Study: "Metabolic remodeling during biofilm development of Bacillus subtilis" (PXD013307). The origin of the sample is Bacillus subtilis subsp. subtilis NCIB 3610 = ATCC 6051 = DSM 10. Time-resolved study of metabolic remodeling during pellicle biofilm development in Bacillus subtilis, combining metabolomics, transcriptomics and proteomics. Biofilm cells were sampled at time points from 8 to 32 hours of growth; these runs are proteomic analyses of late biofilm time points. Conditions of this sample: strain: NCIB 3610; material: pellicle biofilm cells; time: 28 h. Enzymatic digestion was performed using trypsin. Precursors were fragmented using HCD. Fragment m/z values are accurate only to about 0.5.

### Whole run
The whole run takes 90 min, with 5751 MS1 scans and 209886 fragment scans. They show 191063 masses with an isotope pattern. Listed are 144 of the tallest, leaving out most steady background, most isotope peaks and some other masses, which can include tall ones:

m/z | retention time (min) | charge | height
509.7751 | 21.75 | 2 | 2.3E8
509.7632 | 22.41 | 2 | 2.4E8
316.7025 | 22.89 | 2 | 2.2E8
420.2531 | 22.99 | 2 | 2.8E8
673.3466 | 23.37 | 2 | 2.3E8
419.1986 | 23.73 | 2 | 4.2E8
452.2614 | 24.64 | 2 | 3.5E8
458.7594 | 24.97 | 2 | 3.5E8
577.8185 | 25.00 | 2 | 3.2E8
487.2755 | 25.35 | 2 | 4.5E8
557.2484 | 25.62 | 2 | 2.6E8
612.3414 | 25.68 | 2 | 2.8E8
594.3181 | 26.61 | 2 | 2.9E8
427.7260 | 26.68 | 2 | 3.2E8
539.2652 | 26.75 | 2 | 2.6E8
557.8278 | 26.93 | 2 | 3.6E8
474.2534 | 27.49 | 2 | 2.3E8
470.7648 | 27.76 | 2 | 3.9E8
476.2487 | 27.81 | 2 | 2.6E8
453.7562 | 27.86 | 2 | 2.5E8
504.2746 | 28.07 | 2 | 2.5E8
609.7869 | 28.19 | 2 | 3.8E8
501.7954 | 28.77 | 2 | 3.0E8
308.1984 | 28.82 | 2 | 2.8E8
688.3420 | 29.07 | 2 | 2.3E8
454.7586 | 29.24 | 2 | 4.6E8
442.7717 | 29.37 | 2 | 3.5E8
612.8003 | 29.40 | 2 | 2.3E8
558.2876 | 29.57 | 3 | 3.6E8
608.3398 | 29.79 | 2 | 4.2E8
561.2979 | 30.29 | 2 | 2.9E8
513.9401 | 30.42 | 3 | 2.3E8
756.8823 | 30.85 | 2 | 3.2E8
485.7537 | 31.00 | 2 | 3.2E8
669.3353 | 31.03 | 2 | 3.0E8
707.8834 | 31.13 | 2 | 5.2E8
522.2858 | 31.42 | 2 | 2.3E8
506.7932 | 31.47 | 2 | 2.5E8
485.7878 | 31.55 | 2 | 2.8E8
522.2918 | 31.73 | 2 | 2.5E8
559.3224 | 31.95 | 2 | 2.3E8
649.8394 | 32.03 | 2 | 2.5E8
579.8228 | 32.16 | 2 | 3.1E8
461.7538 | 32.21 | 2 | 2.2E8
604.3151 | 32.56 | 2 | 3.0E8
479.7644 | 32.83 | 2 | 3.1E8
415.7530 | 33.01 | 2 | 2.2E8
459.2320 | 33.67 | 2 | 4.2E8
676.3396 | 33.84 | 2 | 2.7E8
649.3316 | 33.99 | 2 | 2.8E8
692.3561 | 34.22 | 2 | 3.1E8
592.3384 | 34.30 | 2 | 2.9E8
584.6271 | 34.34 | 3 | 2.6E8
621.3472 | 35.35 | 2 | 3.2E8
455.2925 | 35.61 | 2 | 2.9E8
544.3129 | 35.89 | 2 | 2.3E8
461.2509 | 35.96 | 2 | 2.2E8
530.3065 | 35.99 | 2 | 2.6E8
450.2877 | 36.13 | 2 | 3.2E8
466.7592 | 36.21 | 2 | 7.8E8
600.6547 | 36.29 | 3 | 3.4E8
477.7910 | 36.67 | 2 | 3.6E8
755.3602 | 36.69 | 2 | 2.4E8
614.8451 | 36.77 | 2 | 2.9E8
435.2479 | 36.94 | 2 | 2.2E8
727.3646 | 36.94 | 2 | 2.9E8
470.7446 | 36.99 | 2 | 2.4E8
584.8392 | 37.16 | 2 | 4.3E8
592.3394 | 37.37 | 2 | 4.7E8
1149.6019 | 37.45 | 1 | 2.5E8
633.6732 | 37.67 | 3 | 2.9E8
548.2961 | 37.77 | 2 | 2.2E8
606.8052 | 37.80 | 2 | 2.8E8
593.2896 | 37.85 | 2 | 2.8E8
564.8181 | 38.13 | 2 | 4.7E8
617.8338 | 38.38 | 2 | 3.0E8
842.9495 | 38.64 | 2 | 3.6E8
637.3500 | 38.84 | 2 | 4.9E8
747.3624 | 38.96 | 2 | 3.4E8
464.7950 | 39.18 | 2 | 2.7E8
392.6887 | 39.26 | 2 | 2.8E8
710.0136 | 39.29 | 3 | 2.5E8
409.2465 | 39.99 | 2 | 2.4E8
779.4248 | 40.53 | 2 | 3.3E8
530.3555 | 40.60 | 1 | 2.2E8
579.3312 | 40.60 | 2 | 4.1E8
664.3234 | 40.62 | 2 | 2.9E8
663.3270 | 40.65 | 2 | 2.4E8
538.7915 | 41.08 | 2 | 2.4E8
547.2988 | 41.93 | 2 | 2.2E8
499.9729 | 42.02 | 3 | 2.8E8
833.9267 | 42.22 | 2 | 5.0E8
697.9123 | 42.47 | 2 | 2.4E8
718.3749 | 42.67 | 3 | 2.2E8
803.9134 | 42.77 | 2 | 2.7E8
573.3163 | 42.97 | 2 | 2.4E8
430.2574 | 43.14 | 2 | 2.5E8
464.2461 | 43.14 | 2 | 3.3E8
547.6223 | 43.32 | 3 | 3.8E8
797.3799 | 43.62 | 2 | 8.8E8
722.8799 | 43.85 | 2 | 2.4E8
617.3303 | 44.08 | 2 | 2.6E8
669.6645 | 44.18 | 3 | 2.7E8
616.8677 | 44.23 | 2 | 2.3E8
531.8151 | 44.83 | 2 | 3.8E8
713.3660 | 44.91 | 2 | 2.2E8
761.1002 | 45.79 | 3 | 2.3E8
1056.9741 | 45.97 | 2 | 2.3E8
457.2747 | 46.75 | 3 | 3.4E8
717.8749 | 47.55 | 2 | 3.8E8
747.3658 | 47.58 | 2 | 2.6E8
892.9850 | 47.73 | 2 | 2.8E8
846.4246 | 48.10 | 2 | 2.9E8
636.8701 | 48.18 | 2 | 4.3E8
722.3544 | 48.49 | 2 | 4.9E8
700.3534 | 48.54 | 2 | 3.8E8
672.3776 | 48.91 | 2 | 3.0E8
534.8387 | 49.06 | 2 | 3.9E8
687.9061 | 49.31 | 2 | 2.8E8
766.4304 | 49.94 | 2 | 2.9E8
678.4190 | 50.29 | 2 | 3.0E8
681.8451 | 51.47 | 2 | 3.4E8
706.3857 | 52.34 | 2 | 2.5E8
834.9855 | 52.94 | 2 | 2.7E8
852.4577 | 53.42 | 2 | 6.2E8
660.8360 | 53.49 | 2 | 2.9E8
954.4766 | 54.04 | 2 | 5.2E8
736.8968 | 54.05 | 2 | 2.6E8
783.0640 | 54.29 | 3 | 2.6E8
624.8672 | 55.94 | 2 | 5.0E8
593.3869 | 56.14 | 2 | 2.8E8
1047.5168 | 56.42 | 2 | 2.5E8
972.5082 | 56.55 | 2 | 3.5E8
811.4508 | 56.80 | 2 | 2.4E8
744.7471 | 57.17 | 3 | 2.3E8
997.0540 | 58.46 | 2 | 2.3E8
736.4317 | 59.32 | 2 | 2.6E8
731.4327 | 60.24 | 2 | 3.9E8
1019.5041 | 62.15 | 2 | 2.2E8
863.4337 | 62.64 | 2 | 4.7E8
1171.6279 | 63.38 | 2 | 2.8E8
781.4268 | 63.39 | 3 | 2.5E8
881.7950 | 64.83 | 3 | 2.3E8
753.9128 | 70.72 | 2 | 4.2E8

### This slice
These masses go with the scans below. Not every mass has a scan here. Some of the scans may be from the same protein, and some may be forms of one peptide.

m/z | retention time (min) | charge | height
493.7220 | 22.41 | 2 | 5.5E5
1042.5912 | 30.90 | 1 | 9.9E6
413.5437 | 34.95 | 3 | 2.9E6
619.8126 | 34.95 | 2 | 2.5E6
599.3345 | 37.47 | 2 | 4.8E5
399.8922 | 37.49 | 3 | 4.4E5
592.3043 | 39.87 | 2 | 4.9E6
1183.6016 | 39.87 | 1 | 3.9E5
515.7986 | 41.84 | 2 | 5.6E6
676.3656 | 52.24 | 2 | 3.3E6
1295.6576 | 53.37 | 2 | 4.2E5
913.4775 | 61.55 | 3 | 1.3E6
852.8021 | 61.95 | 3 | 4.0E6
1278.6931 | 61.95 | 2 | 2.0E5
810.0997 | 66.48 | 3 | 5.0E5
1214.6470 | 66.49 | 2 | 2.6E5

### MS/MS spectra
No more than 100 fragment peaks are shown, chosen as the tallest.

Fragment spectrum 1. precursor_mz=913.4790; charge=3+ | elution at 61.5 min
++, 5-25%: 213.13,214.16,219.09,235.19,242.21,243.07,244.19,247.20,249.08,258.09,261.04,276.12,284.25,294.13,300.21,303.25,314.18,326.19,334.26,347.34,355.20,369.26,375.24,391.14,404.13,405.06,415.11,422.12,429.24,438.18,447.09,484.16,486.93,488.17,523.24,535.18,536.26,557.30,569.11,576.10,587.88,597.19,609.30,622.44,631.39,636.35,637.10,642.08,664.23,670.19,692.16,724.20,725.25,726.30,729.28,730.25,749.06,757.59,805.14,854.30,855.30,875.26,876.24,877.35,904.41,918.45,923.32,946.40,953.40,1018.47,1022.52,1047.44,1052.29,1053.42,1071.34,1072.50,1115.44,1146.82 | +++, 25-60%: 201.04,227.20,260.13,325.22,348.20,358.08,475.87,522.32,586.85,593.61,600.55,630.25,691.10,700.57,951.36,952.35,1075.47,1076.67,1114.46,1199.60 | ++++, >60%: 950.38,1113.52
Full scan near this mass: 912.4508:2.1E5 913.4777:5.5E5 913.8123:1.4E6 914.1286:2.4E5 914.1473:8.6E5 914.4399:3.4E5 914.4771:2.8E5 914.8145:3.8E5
What it could be:
#1 TVFVLDRDEPVQIIYPEMAFDLK - 99%
From: Plipastatin synthase subunit B (ppsB, P39846)
Assignments:
* 201.04 = b2
* 260.13 = y2
* 348.20 = b3
* 375.24 = y3
* 475.87 = y8++
* 522.32 = y4
* 586.85 = b10++
* 636.35 = b11++
* 700.57 = b12++
* 918.45 = a8
* 946.40 = b8
* 950.38 = y8
* 951.36 = y8 isotope
* 1075.47 = b9
* 1076.67 = b9 isotope
* 1113.52 = y9
* 1114.46 = y9 isotope
* 1146.82 = y19++

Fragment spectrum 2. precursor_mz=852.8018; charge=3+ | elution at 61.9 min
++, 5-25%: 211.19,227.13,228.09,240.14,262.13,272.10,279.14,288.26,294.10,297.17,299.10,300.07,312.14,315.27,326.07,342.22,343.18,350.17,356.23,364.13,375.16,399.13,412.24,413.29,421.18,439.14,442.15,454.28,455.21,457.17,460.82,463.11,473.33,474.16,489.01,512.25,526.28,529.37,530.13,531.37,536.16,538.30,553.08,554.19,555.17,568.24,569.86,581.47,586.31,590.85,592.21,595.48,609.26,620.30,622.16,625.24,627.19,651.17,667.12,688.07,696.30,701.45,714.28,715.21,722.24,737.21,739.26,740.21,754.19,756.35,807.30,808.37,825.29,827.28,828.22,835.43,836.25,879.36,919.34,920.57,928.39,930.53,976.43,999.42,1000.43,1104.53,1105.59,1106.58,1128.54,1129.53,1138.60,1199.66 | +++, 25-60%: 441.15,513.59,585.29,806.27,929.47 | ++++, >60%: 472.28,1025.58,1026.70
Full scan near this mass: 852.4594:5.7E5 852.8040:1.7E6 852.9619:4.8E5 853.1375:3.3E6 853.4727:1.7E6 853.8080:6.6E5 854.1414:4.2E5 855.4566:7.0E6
What it could be:
#1 KQEAYWLGQLGGSLPTLELPLDK - 90%
From: Plipastatin synthase subunit B (ppsB, P39846)
Assignments:
* 240.14 = b2-NH3
* 262.13 = y2
* 375.16 = y3
* 454.28 = y4-H2O
* 457.17 = b4
* 472.28 = y4
* 473.33 = y4 isotope
* 513.59 = y9++
* 569.86 = y10++
* 585.29 = y5
* 586.31 = y5 isotope
* 609.26 = b10++
* 620.30 = b5
* 714.28 = y6
* 715.21 = y6 isotope
* 806.27 = b6
* 807.30 = b6 isotope
* 919.34 = b7
* 928.39 = y8
* 976.43 = b8
* 1025.58 = y9
* 1104.53 = b9
* 1105.59 = b9 isotope
* 1138.60 = y10
* 1199.66 = b10-H2O

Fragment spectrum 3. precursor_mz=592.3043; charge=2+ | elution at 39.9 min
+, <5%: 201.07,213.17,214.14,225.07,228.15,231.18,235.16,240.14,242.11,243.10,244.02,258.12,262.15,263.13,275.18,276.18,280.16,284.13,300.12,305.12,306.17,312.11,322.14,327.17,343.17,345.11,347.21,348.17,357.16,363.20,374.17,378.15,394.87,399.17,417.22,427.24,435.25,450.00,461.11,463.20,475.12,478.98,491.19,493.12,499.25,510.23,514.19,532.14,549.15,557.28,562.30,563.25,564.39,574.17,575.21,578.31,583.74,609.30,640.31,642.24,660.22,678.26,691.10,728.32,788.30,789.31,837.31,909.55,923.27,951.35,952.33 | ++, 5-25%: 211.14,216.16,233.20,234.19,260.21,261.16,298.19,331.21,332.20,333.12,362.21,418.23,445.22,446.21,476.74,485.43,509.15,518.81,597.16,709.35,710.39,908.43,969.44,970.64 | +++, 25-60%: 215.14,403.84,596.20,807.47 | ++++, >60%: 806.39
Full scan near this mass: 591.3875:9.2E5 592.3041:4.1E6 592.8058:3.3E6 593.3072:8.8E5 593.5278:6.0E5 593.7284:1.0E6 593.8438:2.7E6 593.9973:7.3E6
What it could be:
#1 DVYPLSFSQK - 99%
From: Plipastatin synthase subunit B (ppsB, P39846)
Assignments:
* 215.14 = b2
* 258.12 = y2-NH3
* 275.18 = y2
* 362.21 = y3
* 363.20 = y3 isotope
* 378.15 = b3
* 403.84 = y7++
* 475.12 = b4
* 485.43 = y8++
* 491.19 = y4-H2O
* 509.15 = y4
* 510.23 = y4 isotope
* 596.20 = y5
* 597.16 = y5 isotope
* 709.35 = y6
* 710.39 = y6 isotope
* 788.30 = y7-H2O
* 806.39 = y7
* 807.47 = y7 isotope
* 969.44 = y8

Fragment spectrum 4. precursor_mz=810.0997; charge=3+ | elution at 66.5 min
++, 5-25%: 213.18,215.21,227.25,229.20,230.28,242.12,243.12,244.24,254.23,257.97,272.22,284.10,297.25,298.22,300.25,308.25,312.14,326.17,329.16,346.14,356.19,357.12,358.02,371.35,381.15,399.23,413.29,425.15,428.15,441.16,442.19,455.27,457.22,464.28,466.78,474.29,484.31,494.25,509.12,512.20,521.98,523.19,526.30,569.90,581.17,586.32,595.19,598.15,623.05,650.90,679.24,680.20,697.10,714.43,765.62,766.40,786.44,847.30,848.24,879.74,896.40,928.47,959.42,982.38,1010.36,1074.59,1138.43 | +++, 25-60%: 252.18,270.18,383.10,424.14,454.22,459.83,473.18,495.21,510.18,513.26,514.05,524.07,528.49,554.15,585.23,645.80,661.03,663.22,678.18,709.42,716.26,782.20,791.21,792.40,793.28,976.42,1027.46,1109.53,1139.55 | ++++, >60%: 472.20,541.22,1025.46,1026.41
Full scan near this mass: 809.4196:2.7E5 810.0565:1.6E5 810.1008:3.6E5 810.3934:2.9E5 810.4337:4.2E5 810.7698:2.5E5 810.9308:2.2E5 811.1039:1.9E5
Relative to scan 2, this peptide measures about 128.11 Da lighter. The peaks in common include that scan's y4, y5, y6, y8, y9 and y9++. Shifted by that mass: scan 2's b6 to 678.18 (b5 here), b9 to 976.42 (b8 here).
What it could be:
#1 QEAYWLGQLGGSLPTLELPLDK - 99%
From: Plipastatin synthase subunit B (ppsB, P39846)
Assignments:
* 257.97 = b2
* 472.20 = y4
* 473.18 = y4 isotope
* 513.26 = y9++
* 585.23 = y5
* 645.80 = b12++
* 678.18 = b5
* 714.43 = y6
* 791.21 = b6 or y15++
* 792.40 = b15-H2O++
* 928.47 = y8
* 976.42 = b8
* 1025.46 = y9

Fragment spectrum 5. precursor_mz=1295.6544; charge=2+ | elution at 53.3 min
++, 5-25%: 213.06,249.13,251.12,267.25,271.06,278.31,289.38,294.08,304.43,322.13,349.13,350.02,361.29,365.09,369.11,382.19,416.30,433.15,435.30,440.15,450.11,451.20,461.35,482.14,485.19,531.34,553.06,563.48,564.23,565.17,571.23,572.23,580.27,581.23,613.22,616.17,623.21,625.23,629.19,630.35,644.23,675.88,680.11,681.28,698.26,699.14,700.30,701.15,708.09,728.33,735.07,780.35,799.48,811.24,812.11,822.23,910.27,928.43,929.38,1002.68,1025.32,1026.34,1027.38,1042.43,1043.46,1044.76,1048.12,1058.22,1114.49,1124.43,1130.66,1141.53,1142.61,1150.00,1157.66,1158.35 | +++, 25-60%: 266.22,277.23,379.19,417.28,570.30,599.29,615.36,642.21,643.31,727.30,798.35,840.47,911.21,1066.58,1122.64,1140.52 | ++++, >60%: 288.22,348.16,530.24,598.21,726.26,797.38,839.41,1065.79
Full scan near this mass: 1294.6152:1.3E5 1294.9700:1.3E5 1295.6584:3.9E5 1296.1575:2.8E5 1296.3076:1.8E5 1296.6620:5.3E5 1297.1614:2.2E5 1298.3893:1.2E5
What it could be:
#1 LYALHQLADDSTGYNMPAVLELR - 99%
From: Plipastatin synthase subunit B (ppsB, P39846)
Assignments:
* 249.13 = a2
* 271.06 = y2-NH3
* 277.23 = b2
* 288.22 = y2
* 348.16 = b3
* 417.28 = y3
* 433.15 = a4
* 461.35 = b4
* 530.24 = y4
* 531.34 = y4 isotope
* 570.30 = a5
* 580.27 = b5-H2O
* 598.21 = b5
* 629.19 = y5
* 698.26 = a6
* 700.30 = y6
* 701.15 = y6 isotope
* 726.26 = b6
* 727.30 = b6 isotope
* 780.35 = y7-NH3
* 797.38 = y7
* 798.35 = y7 isotope
* 839.41 = b7
* 840.47 = b7 isotope
* 928.43 = y8
* 1042.43 = y9
* 1043.46 = y9 isotope
* 1065.79 = y19++
* 1140.52 = b10
* 1141.53 = b10 isotope
* 1157.66 = y21++

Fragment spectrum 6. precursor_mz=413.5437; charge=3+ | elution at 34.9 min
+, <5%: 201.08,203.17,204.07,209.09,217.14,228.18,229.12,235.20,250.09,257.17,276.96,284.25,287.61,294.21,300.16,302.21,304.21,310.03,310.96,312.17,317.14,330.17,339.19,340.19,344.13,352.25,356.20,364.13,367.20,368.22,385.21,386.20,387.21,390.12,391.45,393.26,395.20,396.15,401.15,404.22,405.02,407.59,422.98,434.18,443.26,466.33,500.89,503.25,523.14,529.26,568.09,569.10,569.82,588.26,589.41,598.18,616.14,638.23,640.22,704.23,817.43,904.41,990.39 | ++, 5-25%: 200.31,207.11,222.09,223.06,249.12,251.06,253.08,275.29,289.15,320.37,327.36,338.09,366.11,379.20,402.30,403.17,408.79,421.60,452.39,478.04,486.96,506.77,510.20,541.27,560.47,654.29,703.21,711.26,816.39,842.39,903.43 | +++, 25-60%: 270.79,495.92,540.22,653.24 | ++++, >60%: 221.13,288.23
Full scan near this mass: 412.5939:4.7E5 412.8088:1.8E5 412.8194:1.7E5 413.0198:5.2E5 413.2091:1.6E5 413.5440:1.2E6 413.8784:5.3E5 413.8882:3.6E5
What it could be:
#1 TFSSYLHDIR - 99%
From: Plipastatin synthase subunit B (ppsB, P39846)
Assignments:
* 221.13 = a2
* 249.12 = b2
* 270.79 = y4++
* 288.23 = y2
* 327.36 = y5++
* 385.21 = y3-H2O
* 403.17 = y3
* 404.22 = y3 isotope
* 408.79 = y6++
* 452.39 = y7++
* 495.92 = y8++
* 540.22 = y4
* 541.27 = y4 isotope
* 653.24 = y5
* 654.29 = y5 isotope
* 816.39 = y6
* 817.43 = y6 isotope
* 903.43 = y7
* 904.41 = y7 isotope
* 990.39 = y8

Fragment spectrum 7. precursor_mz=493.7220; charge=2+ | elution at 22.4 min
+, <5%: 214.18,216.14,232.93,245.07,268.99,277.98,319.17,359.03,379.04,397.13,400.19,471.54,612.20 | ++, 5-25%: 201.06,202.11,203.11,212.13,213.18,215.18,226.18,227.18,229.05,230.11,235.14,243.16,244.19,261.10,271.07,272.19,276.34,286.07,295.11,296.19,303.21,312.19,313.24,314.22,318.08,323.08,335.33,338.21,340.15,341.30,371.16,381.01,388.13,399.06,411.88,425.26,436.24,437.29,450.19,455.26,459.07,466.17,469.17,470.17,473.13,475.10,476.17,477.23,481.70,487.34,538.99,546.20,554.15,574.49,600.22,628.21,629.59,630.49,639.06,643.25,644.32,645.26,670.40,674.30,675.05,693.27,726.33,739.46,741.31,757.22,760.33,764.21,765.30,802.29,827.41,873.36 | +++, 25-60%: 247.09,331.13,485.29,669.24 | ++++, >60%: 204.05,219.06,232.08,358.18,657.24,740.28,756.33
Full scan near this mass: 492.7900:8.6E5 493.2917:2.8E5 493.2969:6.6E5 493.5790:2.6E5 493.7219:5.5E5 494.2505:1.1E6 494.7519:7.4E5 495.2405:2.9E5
What it could be:
#1 DMADELHR - 99%
From: Plipastatin synthase subunit B (ppsB, P39846)
Assignments:
* 219.06 = a2
* 229.05 = b2-H2O
* 247.09 = b2
* 295.11 = y2-NH3
* 312.19 = y2
* 318.08 = b3
* 425.26 = y3
* 554.15 = y4
* 657.24 = b6-H2O
* 669.24 = y5
* 670.40 = y5 isotope
* 740.28 = y6
* 741.31 = y6 isotope

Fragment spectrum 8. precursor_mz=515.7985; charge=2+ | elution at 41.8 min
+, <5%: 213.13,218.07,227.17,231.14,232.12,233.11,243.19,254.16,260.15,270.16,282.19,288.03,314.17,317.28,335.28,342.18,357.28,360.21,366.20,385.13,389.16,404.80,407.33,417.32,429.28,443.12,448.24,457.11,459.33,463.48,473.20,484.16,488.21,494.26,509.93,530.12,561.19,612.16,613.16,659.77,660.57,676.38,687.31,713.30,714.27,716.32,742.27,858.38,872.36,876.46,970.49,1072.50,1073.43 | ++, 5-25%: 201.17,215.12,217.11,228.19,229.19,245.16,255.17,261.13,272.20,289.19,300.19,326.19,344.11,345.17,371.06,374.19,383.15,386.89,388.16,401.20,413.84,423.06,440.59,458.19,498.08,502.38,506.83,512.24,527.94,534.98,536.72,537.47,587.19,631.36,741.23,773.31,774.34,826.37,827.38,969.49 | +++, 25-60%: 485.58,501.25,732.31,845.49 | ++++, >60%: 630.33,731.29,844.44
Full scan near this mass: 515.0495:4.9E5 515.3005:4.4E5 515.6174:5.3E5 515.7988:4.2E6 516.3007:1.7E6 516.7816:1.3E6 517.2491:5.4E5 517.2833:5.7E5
What it could be:
#1 SVLTELVNR - 99%
From: Plipastatin synthase subunit B (ppsB, P39846)
Assignments:
* 272.20 = a3
* 282.19 = b3-H2O
* 289.19 = y2
* 300.19 = b3
* 383.15 = b4-H2O
* 388.16 = y3
* 389.16 = y3 isotope
* 401.20 = b4
* 413.84 = y7-H2O++
* 501.25 = y4
* 502.38 = y4 isotope
* 506.83 = precursor-H2O++
* 512.24 = b5-H2O
* 630.33 = y5
* 631.36 = y5 isotope
* 731.29 = y6
* 732.31 = y6 isotope
* 826.37 = y7-H2O
* 844.44 = y7
* 845.49 = y7 isotope

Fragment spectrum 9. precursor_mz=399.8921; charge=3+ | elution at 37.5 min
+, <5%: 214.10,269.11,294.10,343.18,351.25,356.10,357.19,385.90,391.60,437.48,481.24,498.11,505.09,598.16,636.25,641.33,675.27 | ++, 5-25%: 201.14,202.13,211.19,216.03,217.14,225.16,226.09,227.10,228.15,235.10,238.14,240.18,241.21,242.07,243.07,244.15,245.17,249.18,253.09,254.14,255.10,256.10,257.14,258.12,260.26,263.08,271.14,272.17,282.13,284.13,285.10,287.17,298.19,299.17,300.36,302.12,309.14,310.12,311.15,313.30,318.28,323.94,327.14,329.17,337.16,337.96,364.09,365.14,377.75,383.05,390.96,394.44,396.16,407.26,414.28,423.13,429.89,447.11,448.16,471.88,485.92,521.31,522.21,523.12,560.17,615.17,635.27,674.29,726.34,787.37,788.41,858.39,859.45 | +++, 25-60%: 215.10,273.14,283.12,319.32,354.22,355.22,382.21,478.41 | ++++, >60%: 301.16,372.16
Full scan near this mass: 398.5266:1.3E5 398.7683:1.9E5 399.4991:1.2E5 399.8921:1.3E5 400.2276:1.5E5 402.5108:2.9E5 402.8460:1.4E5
What it could be:
#1 ELPALNLHYK - 95%
From: Plipastatin synthase subunit B (ppsB, P39846)
Assignments:
* 215.10 = a2
* 225.16 = b2-H2O
* 243.07 = b2
* 310.12 = y2
* 319.32 = y8+++ or b6++
* 429.89 = y7++
* 447.11 = y3
* 478.41 = y8++
* 560.17 = y4
* 674.29 = y5
* 675.27 = y5 isotope
* 787.37 = y6
* 788.41 = y6 isotope
* 858.39 = y7
* 859.45 = y7 isotope

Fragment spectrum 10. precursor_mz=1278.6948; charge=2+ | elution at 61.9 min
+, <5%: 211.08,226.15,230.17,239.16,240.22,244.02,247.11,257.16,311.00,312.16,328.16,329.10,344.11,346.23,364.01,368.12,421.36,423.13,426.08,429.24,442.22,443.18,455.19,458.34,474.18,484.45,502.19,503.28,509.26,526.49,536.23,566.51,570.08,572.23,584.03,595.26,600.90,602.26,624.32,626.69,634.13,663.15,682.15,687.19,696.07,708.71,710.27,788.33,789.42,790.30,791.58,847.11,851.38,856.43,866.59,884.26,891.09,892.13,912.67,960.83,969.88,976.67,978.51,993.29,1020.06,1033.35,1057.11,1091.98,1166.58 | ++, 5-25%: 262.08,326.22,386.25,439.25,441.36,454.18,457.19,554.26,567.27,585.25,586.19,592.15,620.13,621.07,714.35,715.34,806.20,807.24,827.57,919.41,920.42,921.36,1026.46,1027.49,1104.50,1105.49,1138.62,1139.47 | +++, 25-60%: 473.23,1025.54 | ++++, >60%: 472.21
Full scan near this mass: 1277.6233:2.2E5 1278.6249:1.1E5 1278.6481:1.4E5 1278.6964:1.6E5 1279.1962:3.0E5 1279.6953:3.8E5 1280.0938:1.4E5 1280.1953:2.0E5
The same neutral mass as scan 2, at another charge and at about the same time. Recurring here: scan 2's b7, b9, y2, y4, y5, y6, y9 and y10.
What it could be:
#1 KQEAYWLGQLGGSLPTLELPLDK - 99%
From: Plipastatin synthase subunit B (ppsB, P39846)
Assignments:
* 239.16 = b2-H2O
* 257.16 = b2
* 262.08 = y2
* 368.12 = b3-H2O
* 386.25 = b3
* 429.24 = a4
* 439.25 = b4-H2O
* 454.18 = y4-H2O
* 457.19 = b4
* 458.34 = b4 isotope
* 472.21 = y4
* 473.23 = y4 isotope
* 567.27 = y5-H2O
* 585.25 = y5
* 602.26 = b5-H2O
* 620.13 = b5
* 714.35 = y6
* 788.33 = b6-H2O
* 806.20 = b6
* 807.24 = b6 isotope
* 827.57 = y7
* 919.41 = b7
* 920.42 = b7 isotope
* 1025.54 = y9
* 1026.46 = y9 isotope
* 1104.50 = b9
* 1138.62 = y10
* 1139.47 = y10 isotope

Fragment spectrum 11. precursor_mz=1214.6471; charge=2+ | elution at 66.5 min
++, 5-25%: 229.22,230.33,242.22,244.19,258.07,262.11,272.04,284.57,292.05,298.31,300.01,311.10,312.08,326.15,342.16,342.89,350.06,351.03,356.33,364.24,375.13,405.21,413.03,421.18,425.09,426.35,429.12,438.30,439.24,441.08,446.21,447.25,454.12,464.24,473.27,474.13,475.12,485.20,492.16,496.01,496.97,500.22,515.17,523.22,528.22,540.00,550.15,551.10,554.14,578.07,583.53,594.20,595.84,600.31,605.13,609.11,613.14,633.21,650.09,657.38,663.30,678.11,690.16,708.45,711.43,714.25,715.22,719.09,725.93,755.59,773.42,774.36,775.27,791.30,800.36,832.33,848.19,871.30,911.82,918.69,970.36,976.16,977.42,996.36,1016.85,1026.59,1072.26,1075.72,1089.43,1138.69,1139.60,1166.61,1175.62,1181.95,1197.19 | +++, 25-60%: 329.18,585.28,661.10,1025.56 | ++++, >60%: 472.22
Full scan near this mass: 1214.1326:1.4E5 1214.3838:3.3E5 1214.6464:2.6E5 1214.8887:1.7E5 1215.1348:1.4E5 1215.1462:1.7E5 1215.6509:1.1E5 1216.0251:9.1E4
The same neutral mass as scan 4, at another charge and at about the same time. The peaks in common include that scan's b2, b5, y4, y5, y6 and y9.
What it could be:
#1 QEAYWLGQLGGSLPTLELPLDK - 99%
From: Plipastatin synthase subunit B (ppsB, P39846)
Assignments:
* 244.19 = y2-H2O
* 258.07 = b2
* 262.11 = y2
* 311.10 = b3-H2O
* 312.08 = b3-NH3
* 329.18 = b3
* 375.13 = y3
* 464.24 = a4
* 472.22 = y4
* 473.27 = y4 isotope
* 475.12 = b4-NH3
* 492.16 = b4
* 585.28 = y5
* 678.11 = b5
* 714.25 = y6
* 715.22 = y6 isotope
* 773.42 = b6-H2O
* 774.36 = b6-NH3
* 775.27 = b6-NH3 isotope
* 791.30 = b6
* 1025.56 = y9
* 1026.59 = y9 isotope
* 1089.43 = b9
* 1138.69 = y10
* 1139.60 = y10 isotope
* 1175.62 = a11

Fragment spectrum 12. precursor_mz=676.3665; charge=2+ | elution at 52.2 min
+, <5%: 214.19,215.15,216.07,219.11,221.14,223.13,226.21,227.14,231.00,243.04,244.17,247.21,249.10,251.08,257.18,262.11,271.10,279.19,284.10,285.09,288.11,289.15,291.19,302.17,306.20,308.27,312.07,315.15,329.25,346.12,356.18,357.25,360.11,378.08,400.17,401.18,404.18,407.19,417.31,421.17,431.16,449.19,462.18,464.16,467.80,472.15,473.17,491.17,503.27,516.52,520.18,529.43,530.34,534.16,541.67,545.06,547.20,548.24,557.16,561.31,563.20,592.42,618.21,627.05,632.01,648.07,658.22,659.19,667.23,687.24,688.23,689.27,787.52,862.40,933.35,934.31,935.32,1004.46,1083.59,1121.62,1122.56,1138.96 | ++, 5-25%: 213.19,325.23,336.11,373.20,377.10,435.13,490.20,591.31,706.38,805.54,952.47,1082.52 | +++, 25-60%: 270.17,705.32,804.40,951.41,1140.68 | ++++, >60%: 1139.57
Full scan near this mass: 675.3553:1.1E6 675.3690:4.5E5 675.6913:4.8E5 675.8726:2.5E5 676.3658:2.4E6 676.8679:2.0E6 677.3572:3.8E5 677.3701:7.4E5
What it could be:
#1 VIGMFVNTLAMR - 99%
From: Plipastatin synthase subunit B (ppsB, P39846)
Assignments:
* 213.19 = b2
* 270.17 = b3
* 306.20 = y2
* 360.11 = y3-NH3
* 373.20 = a4
* 377.10 = y3
* 378.08 = y3 isotope
* 401.18 = b4
* 472.15 = y4-H2O
* 490.20 = y4
* 491.17 = y4 isotope
* 520.18 = a5
* 548.24 = b5
* 591.31 = y5
* 592.42 = y5 isotope
* 687.24 = y6-H2O
* 688.23 = y6-NH3
* 689.27 = y6-NH3 isotope
* 705.32 = y6
* 706.38 = y6 isotope
* 804.40 = y7
* 805.54 = y7 isotope
* 951.41 = y8
* 952.47 = y8 isotope
* 1082.52 = y9
* 1083.59 = y9 isotope
* 1122.56 = y10-NH3
* 1139.57 = y10
* 1140.68 = y10 isotope

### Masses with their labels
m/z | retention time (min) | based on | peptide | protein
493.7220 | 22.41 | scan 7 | DMADELHR | ppsB
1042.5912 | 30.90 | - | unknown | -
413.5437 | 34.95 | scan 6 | TFSSYLHDIR | ppsB
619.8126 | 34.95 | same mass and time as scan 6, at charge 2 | TFSSYLHDIR | ppsB
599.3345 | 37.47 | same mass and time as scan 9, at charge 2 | ELPALNLHYK | ppsB
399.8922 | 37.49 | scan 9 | ELPALNLHYK | ppsB
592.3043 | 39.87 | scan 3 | DVYPLSFSQK | ppsB
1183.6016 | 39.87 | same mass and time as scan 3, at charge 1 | DVYPLSFSQK | ppsB
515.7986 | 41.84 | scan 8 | SVLTELVNR | ppsB
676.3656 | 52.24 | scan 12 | VIGMFVNTLAMR | ppsB
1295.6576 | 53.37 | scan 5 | LYALHQLADDSTGYNMPAVLELR | ppsB
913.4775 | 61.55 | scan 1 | TVFVLDRDEPVQIIYPEMAFDLK | ppsB
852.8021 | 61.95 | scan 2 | KQEAYWLGQLGGSLPTLELPLDK | ppsB
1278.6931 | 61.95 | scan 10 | KQEAYWLGQLGGSLPTLELPLDK | ppsB
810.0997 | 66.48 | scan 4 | QEAYWLGQLGGSLPTLELPLDK | ppsB
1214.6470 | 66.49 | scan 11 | QEAYWLGQLGGSLPTLELPLDK | ppsB

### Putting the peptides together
- Scans 1, 2, 3, 4, 5, 6, 7, 8, 9, 10, 11 and 12: 10 peptides of Plipastatin synthase subunit B (ppsB, P39846). These scans cover residues 1054-1063, 1065-1087, 1097-1105, 1111-1133, 1205-1214, 1231-1253, 1273-1280, 1327-1338 and 1346-1355 of its 2560 residues.